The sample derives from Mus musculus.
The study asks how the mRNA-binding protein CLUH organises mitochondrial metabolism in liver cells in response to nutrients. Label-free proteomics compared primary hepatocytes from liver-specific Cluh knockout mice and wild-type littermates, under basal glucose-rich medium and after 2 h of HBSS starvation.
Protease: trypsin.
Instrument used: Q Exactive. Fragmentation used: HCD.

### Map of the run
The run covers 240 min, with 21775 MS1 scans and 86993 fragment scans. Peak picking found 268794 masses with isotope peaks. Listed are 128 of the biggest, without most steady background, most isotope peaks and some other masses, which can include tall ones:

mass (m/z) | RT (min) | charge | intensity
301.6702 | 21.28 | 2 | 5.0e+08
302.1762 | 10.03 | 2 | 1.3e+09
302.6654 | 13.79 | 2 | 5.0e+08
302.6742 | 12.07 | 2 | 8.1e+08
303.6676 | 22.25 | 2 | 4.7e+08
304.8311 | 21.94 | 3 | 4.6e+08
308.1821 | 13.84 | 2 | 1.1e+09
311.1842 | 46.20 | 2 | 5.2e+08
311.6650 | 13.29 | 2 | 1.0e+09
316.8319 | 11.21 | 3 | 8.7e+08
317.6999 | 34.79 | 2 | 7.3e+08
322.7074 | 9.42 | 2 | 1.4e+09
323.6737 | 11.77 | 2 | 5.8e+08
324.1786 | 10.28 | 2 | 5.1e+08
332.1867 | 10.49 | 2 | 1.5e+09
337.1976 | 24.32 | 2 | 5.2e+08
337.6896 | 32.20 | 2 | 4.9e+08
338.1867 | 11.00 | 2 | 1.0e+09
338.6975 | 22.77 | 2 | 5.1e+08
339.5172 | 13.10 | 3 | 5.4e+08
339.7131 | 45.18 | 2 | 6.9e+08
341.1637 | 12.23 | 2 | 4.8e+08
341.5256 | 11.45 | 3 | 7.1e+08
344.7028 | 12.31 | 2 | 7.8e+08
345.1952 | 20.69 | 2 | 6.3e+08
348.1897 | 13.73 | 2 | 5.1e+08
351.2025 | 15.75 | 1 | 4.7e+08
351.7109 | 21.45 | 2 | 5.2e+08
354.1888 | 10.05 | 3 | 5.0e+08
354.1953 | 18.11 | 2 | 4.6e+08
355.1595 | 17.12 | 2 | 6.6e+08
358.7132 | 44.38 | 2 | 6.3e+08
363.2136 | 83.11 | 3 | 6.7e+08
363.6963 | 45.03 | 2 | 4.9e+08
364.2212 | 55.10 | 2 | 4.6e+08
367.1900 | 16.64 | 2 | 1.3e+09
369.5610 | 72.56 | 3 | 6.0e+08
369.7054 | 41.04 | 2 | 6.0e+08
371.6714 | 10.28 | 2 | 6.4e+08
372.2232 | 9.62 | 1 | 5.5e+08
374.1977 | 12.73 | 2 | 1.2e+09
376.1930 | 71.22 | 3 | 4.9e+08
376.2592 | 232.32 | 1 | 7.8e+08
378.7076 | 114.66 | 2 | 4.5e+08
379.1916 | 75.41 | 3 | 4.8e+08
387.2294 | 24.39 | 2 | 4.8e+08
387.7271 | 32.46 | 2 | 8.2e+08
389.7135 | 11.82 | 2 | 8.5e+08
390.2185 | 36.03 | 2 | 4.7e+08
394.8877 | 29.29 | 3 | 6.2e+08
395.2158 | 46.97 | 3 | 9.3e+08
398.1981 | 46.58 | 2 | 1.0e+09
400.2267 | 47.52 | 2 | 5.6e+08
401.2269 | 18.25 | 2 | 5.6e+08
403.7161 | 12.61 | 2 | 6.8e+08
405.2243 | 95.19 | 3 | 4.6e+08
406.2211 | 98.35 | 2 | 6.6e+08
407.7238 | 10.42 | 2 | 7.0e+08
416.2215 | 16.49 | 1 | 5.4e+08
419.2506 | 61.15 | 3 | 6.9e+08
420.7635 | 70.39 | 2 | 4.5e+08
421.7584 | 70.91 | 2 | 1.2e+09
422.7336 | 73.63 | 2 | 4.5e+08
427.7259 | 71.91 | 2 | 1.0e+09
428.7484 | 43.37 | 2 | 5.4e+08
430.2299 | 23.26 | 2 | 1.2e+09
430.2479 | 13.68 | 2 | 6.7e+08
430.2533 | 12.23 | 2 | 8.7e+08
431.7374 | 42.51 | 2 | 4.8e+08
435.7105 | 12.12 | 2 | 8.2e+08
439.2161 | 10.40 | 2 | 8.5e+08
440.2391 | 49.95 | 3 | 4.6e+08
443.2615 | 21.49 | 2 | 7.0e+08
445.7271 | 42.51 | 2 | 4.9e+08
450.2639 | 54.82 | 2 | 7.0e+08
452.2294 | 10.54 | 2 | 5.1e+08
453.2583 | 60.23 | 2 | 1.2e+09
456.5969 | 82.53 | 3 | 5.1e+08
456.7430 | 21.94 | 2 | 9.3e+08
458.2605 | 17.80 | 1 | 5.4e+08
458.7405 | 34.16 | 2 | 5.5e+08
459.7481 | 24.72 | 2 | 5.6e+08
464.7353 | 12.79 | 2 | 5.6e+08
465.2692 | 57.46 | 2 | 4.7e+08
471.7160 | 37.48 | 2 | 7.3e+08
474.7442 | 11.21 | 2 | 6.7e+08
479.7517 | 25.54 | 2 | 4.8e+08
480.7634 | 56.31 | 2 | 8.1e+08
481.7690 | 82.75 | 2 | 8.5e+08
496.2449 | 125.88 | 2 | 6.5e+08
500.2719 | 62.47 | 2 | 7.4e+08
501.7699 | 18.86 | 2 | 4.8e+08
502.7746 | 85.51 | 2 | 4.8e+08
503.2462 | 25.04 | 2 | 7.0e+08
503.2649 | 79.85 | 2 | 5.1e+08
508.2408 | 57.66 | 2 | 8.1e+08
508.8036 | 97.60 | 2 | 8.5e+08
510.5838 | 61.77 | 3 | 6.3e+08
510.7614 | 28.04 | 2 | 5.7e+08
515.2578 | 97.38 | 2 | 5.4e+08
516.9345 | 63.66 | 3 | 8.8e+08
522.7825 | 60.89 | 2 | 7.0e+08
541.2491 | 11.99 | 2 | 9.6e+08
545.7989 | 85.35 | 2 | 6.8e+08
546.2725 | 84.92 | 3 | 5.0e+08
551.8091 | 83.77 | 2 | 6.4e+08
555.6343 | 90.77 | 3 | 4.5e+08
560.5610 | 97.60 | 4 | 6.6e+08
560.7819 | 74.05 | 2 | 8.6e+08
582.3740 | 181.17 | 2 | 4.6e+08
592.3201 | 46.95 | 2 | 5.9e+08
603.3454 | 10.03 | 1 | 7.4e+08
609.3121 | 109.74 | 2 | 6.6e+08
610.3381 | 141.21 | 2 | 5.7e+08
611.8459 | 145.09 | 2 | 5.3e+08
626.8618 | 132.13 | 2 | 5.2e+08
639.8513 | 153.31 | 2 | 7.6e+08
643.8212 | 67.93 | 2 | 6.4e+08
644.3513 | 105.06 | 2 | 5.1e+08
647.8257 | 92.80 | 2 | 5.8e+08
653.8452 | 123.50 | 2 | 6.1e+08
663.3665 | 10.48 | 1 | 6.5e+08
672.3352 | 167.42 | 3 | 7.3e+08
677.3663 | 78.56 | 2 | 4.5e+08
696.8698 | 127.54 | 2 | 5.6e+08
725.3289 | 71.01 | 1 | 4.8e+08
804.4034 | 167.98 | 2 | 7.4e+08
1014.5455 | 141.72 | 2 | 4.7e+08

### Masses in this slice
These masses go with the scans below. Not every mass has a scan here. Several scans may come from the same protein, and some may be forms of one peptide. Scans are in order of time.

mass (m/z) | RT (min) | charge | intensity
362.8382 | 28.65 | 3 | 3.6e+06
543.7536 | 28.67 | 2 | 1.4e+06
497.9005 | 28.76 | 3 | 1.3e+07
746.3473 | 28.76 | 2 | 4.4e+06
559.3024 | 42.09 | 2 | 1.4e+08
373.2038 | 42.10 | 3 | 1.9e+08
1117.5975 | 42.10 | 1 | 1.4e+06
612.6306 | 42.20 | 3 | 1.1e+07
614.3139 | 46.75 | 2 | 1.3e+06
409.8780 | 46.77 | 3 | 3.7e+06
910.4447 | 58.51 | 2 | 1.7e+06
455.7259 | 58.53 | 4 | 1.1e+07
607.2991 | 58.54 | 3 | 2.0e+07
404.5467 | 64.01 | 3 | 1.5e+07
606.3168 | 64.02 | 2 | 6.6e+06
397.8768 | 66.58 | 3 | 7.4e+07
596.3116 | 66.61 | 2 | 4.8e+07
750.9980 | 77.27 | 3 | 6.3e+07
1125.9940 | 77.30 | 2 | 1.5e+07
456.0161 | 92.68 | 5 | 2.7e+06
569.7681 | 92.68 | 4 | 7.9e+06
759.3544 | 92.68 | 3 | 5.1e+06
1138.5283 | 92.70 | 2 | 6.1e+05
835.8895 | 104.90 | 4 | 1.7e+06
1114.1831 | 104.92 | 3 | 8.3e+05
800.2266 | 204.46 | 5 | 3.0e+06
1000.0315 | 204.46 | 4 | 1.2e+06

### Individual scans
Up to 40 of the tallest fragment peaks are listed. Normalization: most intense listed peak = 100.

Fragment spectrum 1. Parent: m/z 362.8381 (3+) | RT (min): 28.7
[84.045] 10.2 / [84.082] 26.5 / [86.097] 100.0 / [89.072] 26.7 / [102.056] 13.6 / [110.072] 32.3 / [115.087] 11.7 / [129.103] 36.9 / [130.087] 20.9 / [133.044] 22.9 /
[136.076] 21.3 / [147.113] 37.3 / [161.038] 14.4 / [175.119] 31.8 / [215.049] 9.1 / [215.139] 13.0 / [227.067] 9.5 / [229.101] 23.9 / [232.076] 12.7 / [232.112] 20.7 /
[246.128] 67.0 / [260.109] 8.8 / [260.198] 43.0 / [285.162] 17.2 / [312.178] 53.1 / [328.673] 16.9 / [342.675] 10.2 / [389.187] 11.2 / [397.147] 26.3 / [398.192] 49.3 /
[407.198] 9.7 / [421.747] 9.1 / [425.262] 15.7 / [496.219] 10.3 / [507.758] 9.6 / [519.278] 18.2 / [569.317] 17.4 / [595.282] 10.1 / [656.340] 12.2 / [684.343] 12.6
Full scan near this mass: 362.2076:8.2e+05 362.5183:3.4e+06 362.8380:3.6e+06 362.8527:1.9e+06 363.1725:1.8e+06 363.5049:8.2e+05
Candidate: C[Carbamidomethyl]IEDGSIHR
Posterior probability: 0.99
From: Succinate dehydrogenase [ubiquinone] flavoprotein subunit, mitochondrial (Sdha, Q8K2B3)
Explained peaks:
y1	175.12
y2	312.18
y3	425.26
y5	569.32
y5 2+	285.16
y6	684.34
y6 2+	342.68
y7 2+	407.20
y7-H2O 2+	398.19
a1	133.04
a2	246.13
imm. E-H2O	84.05
imm. L/I	86.10
imm. E	102.06
imm. H	110.07

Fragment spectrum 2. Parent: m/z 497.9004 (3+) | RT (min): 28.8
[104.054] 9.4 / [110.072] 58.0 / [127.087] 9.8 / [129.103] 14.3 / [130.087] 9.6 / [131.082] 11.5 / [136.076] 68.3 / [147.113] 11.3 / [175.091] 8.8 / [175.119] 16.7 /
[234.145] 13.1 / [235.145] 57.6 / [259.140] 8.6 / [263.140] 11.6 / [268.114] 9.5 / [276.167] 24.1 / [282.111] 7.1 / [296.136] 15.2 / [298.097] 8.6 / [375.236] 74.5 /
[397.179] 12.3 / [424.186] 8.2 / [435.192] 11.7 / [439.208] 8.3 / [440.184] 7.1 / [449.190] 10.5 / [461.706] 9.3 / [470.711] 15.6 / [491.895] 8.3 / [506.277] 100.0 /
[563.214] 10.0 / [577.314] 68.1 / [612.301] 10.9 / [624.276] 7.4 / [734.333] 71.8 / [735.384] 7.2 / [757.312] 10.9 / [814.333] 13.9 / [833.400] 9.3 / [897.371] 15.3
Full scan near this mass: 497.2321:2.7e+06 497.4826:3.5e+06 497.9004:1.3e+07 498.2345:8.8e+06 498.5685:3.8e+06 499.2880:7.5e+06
Candidate: SAHTSTGDGTAMVTR
Posterior probability: 0.99
From: Succinate dehydrogenase [ubiquinone] flavoprotein subunit, mitochondrial (Sdha, Q8K2B3)
Explained peaks:
y1	175.12
y2	276.17
y3	375.24
y4	506.28
y5	577.31
y7	735.38
b3	296.14
b4	397.18
b8	757.31
b9	814.33
y2-NH3	259.14
b7-H2O	624.28
b10-H2O	897.37
b10-H2O 2+	449.19
a2	131.08
prec-H2O 3+	491.90
imm. M	104.05
imm. H	110.07

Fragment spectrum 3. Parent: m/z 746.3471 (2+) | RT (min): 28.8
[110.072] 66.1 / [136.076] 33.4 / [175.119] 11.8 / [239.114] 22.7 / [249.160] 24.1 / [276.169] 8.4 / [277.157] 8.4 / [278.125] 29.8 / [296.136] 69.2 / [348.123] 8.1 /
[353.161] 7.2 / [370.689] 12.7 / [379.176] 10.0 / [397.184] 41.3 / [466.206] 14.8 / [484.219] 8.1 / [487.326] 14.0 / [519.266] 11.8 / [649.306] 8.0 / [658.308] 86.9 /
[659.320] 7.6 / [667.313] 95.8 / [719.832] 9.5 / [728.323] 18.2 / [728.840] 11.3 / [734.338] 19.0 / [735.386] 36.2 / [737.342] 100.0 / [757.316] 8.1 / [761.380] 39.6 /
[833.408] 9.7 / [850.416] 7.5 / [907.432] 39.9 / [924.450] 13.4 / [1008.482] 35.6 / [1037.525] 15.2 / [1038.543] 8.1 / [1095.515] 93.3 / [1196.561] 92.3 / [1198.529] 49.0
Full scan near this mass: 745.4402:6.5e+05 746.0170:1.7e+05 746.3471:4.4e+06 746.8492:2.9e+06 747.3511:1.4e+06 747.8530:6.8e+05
The same neutral mass as scan 2, at another charge and at about the same time. Shared peaks include that scan's b3, b4, b8, y1, y2 and y7.
Candidate: SAHTSTGDGTAMVTR
Posterior probability: 0.99
From: Succinate dehydrogenase [ubiquinone] flavoprotein subunit, mitochondrial (Sdha, Q8K2B3)
Explained peaks:
y1	175.12
y2	276.17
y7	735.39
y8	850.42
y9	907.43
y10	1008.48
y11	1095.52
y12	1196.56
y13 2+	667.31
b3	296.14
b4	397.18
b5	484.22
b8	757.32
y13-H2O 2+	658.31
b3-H2O	278.13
b4-H2O	379.18
b5-H2O	466.21
b13-H2O	1198.53
prec-H2O 2+	737.34
int(HT)	239.11
imm. H	110.07

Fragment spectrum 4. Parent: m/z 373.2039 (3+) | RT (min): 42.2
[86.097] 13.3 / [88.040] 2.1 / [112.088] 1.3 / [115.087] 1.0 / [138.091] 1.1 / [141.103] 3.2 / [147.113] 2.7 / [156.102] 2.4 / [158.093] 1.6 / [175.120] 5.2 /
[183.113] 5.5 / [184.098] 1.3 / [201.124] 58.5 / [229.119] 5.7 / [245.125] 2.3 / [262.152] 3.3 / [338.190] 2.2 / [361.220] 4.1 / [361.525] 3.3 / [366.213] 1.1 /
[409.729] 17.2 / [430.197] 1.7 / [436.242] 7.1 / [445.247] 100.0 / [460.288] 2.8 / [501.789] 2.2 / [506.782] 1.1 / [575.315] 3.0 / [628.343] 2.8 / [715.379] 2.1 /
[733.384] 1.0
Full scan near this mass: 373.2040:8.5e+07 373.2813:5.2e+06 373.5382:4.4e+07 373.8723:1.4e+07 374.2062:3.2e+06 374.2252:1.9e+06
Candidate: DLASRDVVSR
Posterior probability: 0.99
From: Succinate dehydrogenase [ubiquinone] flavoprotein subunit, mitochondrial (Sdha, Q8K2B3)
Explained peaks:
y1	175.12
y2	262.15
y3	361.22
y4	460.29
y5	575.32
y6 2+	366.21
y7 2+	409.73
y8 2+	445.25
y9 2+	501.79
b2	229.12
y1-NH3	158.09
y2-NH3	245.13
y8-H2O 2+	436.24
a1	88.04
a2	201.12
imm. L/I	86.10
imm. R-NH3	112.09

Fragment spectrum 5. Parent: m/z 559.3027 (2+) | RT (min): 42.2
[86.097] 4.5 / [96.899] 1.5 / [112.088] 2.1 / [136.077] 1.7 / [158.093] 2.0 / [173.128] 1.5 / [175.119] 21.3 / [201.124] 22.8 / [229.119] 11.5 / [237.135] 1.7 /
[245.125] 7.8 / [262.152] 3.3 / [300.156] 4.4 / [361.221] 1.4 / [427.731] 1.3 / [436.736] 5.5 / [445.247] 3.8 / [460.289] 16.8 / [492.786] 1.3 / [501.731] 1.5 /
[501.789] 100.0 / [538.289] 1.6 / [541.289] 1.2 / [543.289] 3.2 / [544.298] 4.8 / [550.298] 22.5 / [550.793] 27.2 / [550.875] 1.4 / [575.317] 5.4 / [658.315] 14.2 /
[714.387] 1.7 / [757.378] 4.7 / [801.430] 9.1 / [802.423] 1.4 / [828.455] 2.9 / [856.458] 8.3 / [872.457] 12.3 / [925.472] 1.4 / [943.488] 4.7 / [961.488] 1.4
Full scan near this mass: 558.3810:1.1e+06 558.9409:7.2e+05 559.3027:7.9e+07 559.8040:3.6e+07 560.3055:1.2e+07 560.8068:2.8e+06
Same neutral mass as scan 4, at another charge and at about the same time. Recurring here: that scan's b2, y1, y2, y3, y4, y5, y8 2+ and y9 2+.
Candidate: DLASRDVVSR
Posterior probability: 0.99
From: Succinate dehydrogenase [ubiquinone] flavoprotein subunit, mitochondrial (Sdha, Q8K2B3)
Explained peaks:
y1	175.12
y2	262.15
y3	361.22
y4	460.29
y5	575.32
y8 2+	445.25
y9 2+	501.79
b2	229.12
b3	300.16
b5	543.29
b6	658.32
b8	856.46
b9	943.49
y1-NH3	158.09
y2-NH3	245.13
y6-NH3	714.39
y7-NH3	801.43
y8-NH3	872.46
y8-NH3 2+	436.74
y9-H2O 2+	492.79
b9-H2O	925.47
a2	201.12
a8	828.46
prec-H2O 2+	550.30
prec-NH3 2+	550.79
imm. L/I	86.10
imm. R-NH3	112.09

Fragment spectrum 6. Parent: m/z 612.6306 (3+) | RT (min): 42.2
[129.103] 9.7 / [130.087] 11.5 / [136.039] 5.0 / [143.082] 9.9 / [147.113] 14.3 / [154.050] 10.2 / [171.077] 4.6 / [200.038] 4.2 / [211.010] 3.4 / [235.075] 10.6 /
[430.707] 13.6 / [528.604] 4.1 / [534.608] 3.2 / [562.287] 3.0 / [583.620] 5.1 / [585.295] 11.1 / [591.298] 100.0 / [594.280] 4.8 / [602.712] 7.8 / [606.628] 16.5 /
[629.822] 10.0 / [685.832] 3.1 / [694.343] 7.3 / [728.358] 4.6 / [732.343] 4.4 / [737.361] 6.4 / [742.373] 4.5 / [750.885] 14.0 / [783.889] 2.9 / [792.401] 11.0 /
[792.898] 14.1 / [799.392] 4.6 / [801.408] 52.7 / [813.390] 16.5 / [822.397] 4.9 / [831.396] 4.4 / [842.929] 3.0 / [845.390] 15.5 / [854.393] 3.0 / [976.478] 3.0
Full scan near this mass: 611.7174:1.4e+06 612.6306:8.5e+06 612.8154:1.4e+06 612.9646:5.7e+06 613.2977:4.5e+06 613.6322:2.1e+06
Candidate: SM[Oxidation]TLEIREGRGC[Carbamidomethyl]GPEK
Posterior probability: 0.90
From: Succinate dehydrogenase [ubiquinone] flavoprotein subunit, mitochondrial (Sdha, Q8K2B3)
Explained peaks:
y1	147.11
y8 2+	430.71
y11 2+	629.82
y12 2+	694.34
y13 2+	750.89
y14 2+	801.41
y14 3+	534.61
y15 3+	583.62
b2	235.08
b8	976.48
b13 2+	732.34
b15 2+	845.39
y1-H2O	129.10
y1-NH3	130.09
y12-NH3 2+	685.83
y13-NH3 2+	742.37
y14-H2O 2+	792.40
y14-NH3 2+	792.90
b2-CH4SO	171.08
prec-CH4SO 3+	591.30
prec-H2O 3+	606.63

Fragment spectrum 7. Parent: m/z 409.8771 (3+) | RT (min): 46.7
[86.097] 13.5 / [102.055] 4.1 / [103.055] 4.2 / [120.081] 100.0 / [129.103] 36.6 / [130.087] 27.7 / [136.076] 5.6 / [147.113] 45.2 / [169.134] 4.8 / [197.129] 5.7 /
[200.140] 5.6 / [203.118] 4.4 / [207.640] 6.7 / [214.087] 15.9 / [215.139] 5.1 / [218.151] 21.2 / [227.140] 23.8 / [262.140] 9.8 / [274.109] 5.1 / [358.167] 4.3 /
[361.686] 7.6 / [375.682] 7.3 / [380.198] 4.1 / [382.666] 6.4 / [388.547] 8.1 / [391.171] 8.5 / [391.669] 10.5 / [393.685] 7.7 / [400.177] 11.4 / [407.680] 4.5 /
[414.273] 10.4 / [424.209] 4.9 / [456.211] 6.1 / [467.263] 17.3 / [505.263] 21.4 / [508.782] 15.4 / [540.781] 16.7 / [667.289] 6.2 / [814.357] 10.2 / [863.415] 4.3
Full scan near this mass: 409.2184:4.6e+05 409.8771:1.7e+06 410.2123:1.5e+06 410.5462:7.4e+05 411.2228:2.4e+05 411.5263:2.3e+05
Candidate: FM[Oxidation]ERYAPVAK
Posterior probability: 0.99
From: Succinate dehydrogenase [ubiquinone] flavoprotein subunit, mitochondrial (Sdha, Q8K2B3)
Explained peaks:
y1	147.11
y2	218.15
y4	414.27
y4 2+	207.64
y8 2+	467.26
y9 2+	540.78
b6	814.36
b6 2+	407.68
b7 2+	456.21
y1-H2O	129.10
y1-NH3	130.09
y2-H2O	200.14
y9-CH4SO 2+	508.78
prec-CH4SO 3+	388.55
int(PV-CO)	169.13
int(PV)	197.13
imm. E	102.06
imm. F	120.08
imm. Y	136.08

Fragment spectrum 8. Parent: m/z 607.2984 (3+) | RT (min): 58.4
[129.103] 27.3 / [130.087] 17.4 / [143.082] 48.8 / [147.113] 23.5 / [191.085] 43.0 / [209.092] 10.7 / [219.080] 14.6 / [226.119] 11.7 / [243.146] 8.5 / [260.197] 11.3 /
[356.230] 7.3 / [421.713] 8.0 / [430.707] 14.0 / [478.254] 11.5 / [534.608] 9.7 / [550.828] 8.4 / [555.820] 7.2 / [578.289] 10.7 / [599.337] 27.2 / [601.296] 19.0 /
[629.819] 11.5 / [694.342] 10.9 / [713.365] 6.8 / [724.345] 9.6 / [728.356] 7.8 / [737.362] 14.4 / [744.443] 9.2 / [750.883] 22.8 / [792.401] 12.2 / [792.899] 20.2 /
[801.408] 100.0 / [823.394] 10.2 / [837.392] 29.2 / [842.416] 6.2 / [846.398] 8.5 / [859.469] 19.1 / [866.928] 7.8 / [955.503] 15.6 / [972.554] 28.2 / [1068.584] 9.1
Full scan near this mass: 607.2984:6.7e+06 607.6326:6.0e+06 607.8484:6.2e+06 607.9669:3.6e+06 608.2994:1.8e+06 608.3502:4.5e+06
Compared with scan 6, the neutral mass is about 16.00 Da lighter. Recurring here: scan 6's y1, y8 2+, y11 2+, y12 2+, y13 2+, y14 2+ and y14 3+. Shifted by that mass, divided by the ion's charge: that scan's b2 to 219.08, b13 2+ to 724.35, b15 2+ to 837.39, y15 3+ to 578.29.
Candidate: SMTLEIREGRGC[Carbamidomethyl]GPEK
Posterior probability: 0.99
From: Succinate dehydrogenase [ubiquinone] flavoprotein subunit, mitochondrial (Sdha, Q8K2B3)
Explained peaks:
y1	147.11
y8 2+	430.71
y11 2+	629.82
y12 2+	694.34
y13 2+	750.88
y14 2+	801.41
y14 3+	534.61
y15 2+	866.93
y15 3+	578.29
b2	219.08
b13 2+	724.35
b15 2+	837.39
y1-H2O	129.10
y1-NH3	130.09
y14-H2O 2+	792.40
y14-NH3 2+	792.90
a2	191.09
prec-H2O 3+	601.30

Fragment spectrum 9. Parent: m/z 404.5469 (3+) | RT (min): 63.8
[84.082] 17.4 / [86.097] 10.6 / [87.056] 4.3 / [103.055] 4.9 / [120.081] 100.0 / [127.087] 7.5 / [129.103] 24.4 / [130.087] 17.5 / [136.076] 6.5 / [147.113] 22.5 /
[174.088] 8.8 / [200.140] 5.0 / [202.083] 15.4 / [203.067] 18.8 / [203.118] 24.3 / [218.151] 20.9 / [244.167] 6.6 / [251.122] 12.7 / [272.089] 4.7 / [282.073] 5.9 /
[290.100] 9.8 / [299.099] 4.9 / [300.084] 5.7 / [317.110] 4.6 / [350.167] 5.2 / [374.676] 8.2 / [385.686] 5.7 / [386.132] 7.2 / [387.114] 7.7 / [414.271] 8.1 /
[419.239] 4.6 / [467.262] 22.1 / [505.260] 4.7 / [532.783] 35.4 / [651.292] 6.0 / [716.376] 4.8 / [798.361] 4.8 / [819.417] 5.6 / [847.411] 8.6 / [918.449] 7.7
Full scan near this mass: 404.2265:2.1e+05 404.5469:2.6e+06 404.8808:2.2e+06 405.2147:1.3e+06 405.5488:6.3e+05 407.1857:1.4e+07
Compared with scan 7, the neutral mass is about 15.99 Da lighter. Shared peaks include scan 7's y1, y2, y4 and y8 2+. Shifted by that mass, divided by the ion's charge: that scan's b6 to 798.36, y9 2+ to 532.78.
Candidate: FMERYAPVAK
Posterior probability: 0.99
From: Succinate dehydrogenase [ubiquinone] flavoprotein subunit, mitochondrial (Sdha, Q8K2B3)
Explained peaks:
y1	147.11
y2	218.15
y4	414.27
y8 2+	467.26
y9 2+	532.78
b6	798.36
y1-H2O	129.10
y1-NH3	130.09
y2-H2O	200.14
a2	251.12
imm. K-NH3	84.08
imm. F	120.08
imm. Y	136.08

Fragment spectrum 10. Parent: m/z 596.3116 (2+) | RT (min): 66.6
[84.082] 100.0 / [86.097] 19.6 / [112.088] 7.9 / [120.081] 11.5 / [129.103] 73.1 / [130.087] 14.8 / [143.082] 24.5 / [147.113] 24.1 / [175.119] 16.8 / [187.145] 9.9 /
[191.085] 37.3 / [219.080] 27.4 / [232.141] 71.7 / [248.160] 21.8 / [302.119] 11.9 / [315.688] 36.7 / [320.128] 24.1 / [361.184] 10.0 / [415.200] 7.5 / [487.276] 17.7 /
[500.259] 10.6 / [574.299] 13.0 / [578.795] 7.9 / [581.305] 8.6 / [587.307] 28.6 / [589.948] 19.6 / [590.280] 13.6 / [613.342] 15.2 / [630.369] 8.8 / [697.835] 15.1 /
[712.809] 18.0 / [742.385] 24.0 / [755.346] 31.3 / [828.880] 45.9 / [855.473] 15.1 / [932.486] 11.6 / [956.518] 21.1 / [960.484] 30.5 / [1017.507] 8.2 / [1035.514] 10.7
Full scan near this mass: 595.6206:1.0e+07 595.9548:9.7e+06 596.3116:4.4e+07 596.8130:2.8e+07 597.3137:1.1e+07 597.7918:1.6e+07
Relative to scan 8, this peptide measures about 628.26 Da lighter. Shared peaks include that scan's b2. Shifted by that mass, divided by the ion's charge: that scan's y11 2+ to 315.69 (y5 2+ here), y14 2+ to 487.28 (y8 2+ here).
Candidate: SMTLEIREGR
Posterior probability: 0.99
From: Succinate dehydrogenase [ubiquinone] flavoprotein subunit, mitochondrial (Sdha, Q8K2B3)
Explained peaks:
y1	175.12
y2	232.14
y3	361.18
y5	630.37
y5 2+	315.69
y8 2+	487.28
b2	219.08
b3	320.13
b8	960.48
b9	1017.51
y4-NH3	500.26
y5-NH3	613.34
y6-NH3	742.39
y7-NH3	855.47
y8-NH3	956.52
b3-H2O	302.12
b4-H2O	415.20
a2	191.09
a8	932.49
prec-H2O 2+	587.31
imm. L/I	86.10
imm. R-NH3	112.09

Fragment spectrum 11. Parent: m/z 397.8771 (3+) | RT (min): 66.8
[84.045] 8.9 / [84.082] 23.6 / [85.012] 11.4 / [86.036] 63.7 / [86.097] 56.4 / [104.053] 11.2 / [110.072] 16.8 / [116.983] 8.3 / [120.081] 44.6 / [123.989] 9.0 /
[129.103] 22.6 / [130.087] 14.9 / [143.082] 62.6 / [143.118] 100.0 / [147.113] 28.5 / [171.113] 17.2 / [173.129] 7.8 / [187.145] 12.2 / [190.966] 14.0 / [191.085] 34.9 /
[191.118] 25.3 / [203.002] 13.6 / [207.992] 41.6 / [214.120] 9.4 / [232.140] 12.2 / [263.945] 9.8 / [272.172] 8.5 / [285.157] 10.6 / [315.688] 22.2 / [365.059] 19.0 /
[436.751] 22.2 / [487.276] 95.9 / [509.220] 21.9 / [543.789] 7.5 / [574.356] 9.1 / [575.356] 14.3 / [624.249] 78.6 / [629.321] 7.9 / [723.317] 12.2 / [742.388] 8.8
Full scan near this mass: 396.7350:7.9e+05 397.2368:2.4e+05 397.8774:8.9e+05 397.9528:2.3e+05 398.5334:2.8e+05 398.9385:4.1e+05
The same neutral mass as scan 10, at another charge and at about the same time. The peaks in common include that scan's y2, y5 2+ and y8 2+.
Candidate: SMTLEIREGR
Posterior probability: 0.90
From: Succinate dehydrogenase [ubiquinone] flavoprotein subunit, mitochondrial (Sdha, Q8K2B3)
Explained peaks:
y2	232.14
y5 2+	315.69
y7 2+	436.75
y8 2+	487.28
y6-NH3	742.39
y9-H2O 2+	543.79
a2	191.09
imm. E-H2O	84.05
imm. L/I	86.10
imm. M	104.05

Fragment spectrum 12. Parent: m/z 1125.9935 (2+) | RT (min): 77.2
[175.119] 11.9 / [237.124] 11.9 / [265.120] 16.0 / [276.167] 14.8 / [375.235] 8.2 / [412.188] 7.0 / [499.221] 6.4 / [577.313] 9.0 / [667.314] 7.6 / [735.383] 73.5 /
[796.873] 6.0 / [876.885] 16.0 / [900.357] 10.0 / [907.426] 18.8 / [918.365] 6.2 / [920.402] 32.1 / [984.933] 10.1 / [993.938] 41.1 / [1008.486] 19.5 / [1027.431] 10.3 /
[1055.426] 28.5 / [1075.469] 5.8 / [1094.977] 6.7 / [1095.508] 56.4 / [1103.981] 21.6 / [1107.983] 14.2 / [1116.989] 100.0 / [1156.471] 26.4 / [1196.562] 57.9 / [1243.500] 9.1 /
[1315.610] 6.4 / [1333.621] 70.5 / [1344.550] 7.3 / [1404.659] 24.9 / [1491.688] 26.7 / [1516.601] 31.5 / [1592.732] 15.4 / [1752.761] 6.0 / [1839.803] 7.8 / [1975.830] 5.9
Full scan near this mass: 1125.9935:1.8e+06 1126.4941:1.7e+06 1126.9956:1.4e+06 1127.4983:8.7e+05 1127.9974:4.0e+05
Compared with scan 3, the neutral mass is about 759.29 Da heavier. The peaks in common include that scan's y1, y2, y7, y9, y10, y11, y12 and y13 2+. Shifted by that mass: scan 3's b3 to 1055.43 (b9 here), b4 to 1156.47 (b10 here), b5 to 1243.50 (b11 here), b8 to 1516.60 (b14 here).
Candidate: TYFSC[Carbamidomethyl]TSAHTSTGDGTAMVTR
Posterior probability: 0.99
From: Succinate dehydrogenase [ubiquinone] flavoprotein subunit, mitochondrial (Sdha, Q8K2B3)
Explained peaks:
y1	175.12
y2	276.17
y3	375.24
y5	577.31
y7	735.38
y9	907.43
y10	1008.49
y11	1095.51
y12	1196.56
y13	1333.62
y13 2+	667.31
y14	1404.66
y15	1491.69
y16	1592.73
y16 2+	796.87
y17	1752.76
y17 2+	876.89
y18	1839.80
y18 2+	920.40
y19 2+	993.94
y20 2+	1075.47
b2	265.12
b3	412.19
b4	499.22
b8	918.37
b9	1055.43
b10	1156.47
b11	1243.50
b12	1344.55
b14	1516.60
b19	1975.83
y13-H2O	1315.61
y19-H2O 2+	984.93
b8-H2O	900.36
a2	237.12
a9	1027.43
prec-H2O 2+	1116.99

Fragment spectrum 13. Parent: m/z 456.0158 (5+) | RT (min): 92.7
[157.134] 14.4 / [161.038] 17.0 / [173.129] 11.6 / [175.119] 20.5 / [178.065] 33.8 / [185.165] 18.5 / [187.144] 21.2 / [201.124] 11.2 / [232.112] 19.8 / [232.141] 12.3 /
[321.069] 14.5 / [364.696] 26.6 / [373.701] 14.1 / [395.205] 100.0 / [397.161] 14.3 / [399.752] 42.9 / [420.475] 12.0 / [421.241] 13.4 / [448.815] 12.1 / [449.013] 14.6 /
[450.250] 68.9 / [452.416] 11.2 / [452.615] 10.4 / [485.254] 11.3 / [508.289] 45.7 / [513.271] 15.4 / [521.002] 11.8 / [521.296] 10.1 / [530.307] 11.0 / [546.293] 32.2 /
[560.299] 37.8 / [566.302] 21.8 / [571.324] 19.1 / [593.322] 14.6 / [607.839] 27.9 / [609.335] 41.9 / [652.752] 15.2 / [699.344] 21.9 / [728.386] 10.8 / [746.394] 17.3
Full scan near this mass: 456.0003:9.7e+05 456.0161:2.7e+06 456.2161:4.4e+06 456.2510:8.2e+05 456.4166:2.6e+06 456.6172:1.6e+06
Candidate: C[Carbamidomethyl]C[Carbamidomethyl]C[Carbamidomethyl]VADRTGHSLLHTLYGR
Posterior probability: 0.99
From: Succinate dehydrogenase [ubiquinone] flavoprotein subunit, mitochondrial (Sdha, Q8K2B3)
Explained peaks:
y1	175.12
y2	232.14
y3	395.21
y4	508.29
y5	609.34
y6	746.39
y6 2+	373.70
y9 2+	530.31
y15 3+	566.30
b2	321.07
b11 2+	652.75
y6-H2O	728.39
y6-H2O 2+	364.70
y7-H2O 2+	421.24
y9-H2O 2+	521.30
prec-H2O 5+	452.42
prec-NH3 5+	452.62
int(SL-CO)	173.13
int(SL)	201.12

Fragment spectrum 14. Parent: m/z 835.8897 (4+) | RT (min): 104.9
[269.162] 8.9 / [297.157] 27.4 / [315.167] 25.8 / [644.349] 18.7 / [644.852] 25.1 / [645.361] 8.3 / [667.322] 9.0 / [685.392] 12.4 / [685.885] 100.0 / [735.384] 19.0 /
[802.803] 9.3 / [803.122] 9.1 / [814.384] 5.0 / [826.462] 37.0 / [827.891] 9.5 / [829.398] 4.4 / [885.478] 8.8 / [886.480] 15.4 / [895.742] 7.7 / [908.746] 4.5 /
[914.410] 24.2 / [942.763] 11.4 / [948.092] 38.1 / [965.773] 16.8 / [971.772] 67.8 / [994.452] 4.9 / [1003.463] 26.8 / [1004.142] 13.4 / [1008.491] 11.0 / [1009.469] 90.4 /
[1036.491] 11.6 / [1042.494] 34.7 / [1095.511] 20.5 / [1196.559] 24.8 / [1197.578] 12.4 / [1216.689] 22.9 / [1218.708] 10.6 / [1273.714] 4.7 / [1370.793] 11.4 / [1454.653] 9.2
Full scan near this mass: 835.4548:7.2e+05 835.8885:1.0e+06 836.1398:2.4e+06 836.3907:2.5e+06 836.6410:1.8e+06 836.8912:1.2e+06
Compared with scan 12, the neutral mass is about 1089.56 Da heavier. Recurring here: that scan's y7, y10, y11, y12 and y13 2+.
Candidate: NTVIATGGYGRTYFSC[Carbamidomethyl]TSAHTSTGDGTAMVTR
Posterior probability: 0.90
From: Succinate dehydrogenase [ubiquinone] flavoprotein subunit, mitochondrial (Sdha, Q8K2B3)
Explained peaks:
y7	735.38
y10	1008.49
y11	1095.51
y12	1196.56
y13 2+	667.32
y26 3+	914.41
y27 3+	948.09
y28 3+	971.77
y29 3+	1009.47
y30 3+	1042.49
b3	315.17
b3-H2O	297.16

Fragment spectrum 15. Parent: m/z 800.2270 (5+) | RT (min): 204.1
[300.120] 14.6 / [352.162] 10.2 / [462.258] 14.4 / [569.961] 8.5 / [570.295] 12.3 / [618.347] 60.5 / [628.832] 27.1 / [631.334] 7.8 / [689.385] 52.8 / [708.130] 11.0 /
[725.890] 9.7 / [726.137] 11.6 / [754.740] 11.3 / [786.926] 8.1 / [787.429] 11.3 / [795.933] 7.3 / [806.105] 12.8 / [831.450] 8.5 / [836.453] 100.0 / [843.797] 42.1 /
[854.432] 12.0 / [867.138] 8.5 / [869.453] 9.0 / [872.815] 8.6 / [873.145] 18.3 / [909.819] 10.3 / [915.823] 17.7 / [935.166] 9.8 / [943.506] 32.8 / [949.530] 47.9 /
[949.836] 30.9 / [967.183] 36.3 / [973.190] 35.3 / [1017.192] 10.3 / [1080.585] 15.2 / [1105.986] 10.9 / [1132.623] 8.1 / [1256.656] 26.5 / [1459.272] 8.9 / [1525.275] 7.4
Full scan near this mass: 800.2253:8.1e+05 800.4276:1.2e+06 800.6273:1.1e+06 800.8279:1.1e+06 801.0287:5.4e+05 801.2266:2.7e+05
Candidate: DHVYLQLHHLPPEQLATRLPGISETAMIFAGVDVTK
Posterior probability: 0.90
From: Succinate dehydrogenase [ubiquinone] flavoprotein subunit, mitochondrial (Sdha, Q8K2B3)
Explained peaks:
y4	462.26
y6	618.35
y7	689.39
y8	836.45
y9	949.53
y10	1080.59
b3	352.16
b7	869.45
b10	1256.66
b10 2+	628.83
b12 2+	725.89
b14 2+	854.43
b14 3+	569.96
b16 3+	631.33
b19 3+	754.74
b21 3+	806.11
b22 3+	843.80
b23 3+	872.82
b24 3+	915.82
b26 2+	1459.27
b26 3+	973.19
b14 3+ isotope	570.30
b23 3+ isotope	873.15

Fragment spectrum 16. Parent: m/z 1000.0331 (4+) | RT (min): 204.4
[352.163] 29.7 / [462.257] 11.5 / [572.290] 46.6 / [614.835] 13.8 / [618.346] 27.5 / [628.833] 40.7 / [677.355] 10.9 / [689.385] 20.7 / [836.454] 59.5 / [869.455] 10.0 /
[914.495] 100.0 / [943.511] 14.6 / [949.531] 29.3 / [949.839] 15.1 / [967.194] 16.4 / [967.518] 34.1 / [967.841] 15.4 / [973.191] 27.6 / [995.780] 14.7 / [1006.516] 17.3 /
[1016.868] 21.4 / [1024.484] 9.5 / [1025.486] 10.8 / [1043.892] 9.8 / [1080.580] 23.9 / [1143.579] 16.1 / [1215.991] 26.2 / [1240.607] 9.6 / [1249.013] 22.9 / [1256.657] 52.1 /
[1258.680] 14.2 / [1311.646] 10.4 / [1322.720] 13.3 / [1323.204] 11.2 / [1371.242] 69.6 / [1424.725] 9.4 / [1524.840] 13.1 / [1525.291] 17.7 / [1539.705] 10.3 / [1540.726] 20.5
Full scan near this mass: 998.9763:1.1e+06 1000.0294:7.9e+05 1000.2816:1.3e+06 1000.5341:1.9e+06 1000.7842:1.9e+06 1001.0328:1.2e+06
Same neutral mass as scan 15, in a different charge state and at about the same time. The peaks in common include that scan's b10 2+, b26 3+, y4, y6, y7, y8, y9 and y10.
Candidate: DHVYLQLHHLPPEQLATRLPGISETAMIFAGVDVTK
Posterior probability: 0.90
From: Succinate dehydrogenase [ubiquinone] flavoprotein subunit, mitochondrial (Sdha, Q8K2B3)
Explained peaks:
y4	462.26
y6	618.35
y7	689.39
y8	836.45
y9	949.53
y10	1080.58
y25 2+	1322.72
y26 2+	1371.24
y26 3+	914.50
y33 3+	1215.99
y34 3+	1249.01
b3	352.16
b7	869.46
b8	1006.52
b9	1143.58
b9 2+	572.29
b10	1256.66
b10 2+	628.83
b11 2+	677.36
b26 3+	973.19
b27 3+	1016.87
prec-NH3 4+	995.78

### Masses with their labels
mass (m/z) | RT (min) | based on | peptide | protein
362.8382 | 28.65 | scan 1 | C[Carbamidomethyl]IEDGSIHR | Sdha
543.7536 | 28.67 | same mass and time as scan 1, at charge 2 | C[Carbamidomethyl]IEDGSIHR | Sdha
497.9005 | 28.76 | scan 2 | SAHTSTGDGTAMVTR | Sdha
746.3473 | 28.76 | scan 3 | SAHTSTGDGTAMVTR | Sdha
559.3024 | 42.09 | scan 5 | DLASRDVVSR | Sdha
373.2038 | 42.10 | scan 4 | DLASRDVVSR | Sdha
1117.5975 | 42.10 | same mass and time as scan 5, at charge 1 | DLASRDVVSR | Sdha
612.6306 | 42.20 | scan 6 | SM[Oxidation]TLEIREGRGC[Carbamidomethyl]GPEK | Sdha
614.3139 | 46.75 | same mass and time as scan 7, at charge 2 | FM[Oxidation]ERYAPVAK | Sdha
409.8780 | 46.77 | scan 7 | FM[Oxidation]ERYAPVAK | Sdha
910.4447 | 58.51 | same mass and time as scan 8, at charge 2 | SMTLEIREGRGC[Carbamidomethyl]GPEK | Sdha
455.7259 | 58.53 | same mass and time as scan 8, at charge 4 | SMTLEIREGRGC[Carbamidomethyl]GPEK | Sdha
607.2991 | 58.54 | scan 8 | SMTLEIREGRGC[Carbamidomethyl]GPEK | Sdha
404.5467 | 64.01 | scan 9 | FMERYAPVAK | Sdha
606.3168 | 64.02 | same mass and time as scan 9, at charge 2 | FMERYAPVAK | Sdha
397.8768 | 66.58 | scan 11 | SMTLEIREGR | Sdha
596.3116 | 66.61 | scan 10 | SMTLEIREGR | Sdha
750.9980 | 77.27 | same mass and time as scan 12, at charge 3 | TYFSC[Carbamidomethyl]TSAHTSTGDGTAMVTR | Sdha
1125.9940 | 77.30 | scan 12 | TYFSC[Carbamidomethyl]TSAHTSTGDGTAMVTR | Sdha
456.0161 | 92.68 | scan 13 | C[Carbamidomethyl]C[Carbamidomethyl]C[Carbamidomethyl]VADRTGHSLLHTLYGR | Sdha
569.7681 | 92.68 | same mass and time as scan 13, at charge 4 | C[Carbamidomethyl]C[Carbamidomethyl]C[Carbamidomethyl]VADRTGHSLLHTLYGR | Sdha
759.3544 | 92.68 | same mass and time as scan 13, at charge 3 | C[Carbamidomethyl]C[Carbamidomethyl]C[Carbamidomethyl]VADRTGHSLLHTLYGR | Sdha
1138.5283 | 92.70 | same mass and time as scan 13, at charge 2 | C[Carbamidomethyl]C[Carbamidomethyl]C[Carbamidomethyl]VADRTGHSLLHTLYGR | Sdha
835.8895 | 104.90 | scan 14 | NTVIATGGYGRTYFSC[Carbamidomethyl]TSAHTSTGDGTAMVTR | Sdha
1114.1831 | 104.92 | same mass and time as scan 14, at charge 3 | NTVIATGGYGRTYFSC[Carbamidomethyl]TSAHTSTGDGTAMVTR | Sdha
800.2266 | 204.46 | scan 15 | DHVYLQLHHLPPEQLATRLPGISETAMIFAGVDVTK | Sdha
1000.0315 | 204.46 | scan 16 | DHVYLQLHHLPPEQLATRLPGISETAMIFAGVDVTK | Sdha

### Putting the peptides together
- Scans 1, 2, 3, 4, 5, 6, 7, 8, 9, 10, 11, 12, 13, 14, 15 and 16: 10 peptides of Succinate dehydrogenase [ubiquinone] flavoprotein subunit, mitochondrial (Sdha, Q8K2B3). These scans cover residues 189-207, 238-246, 251-282 and 326-397 of its 664 residues.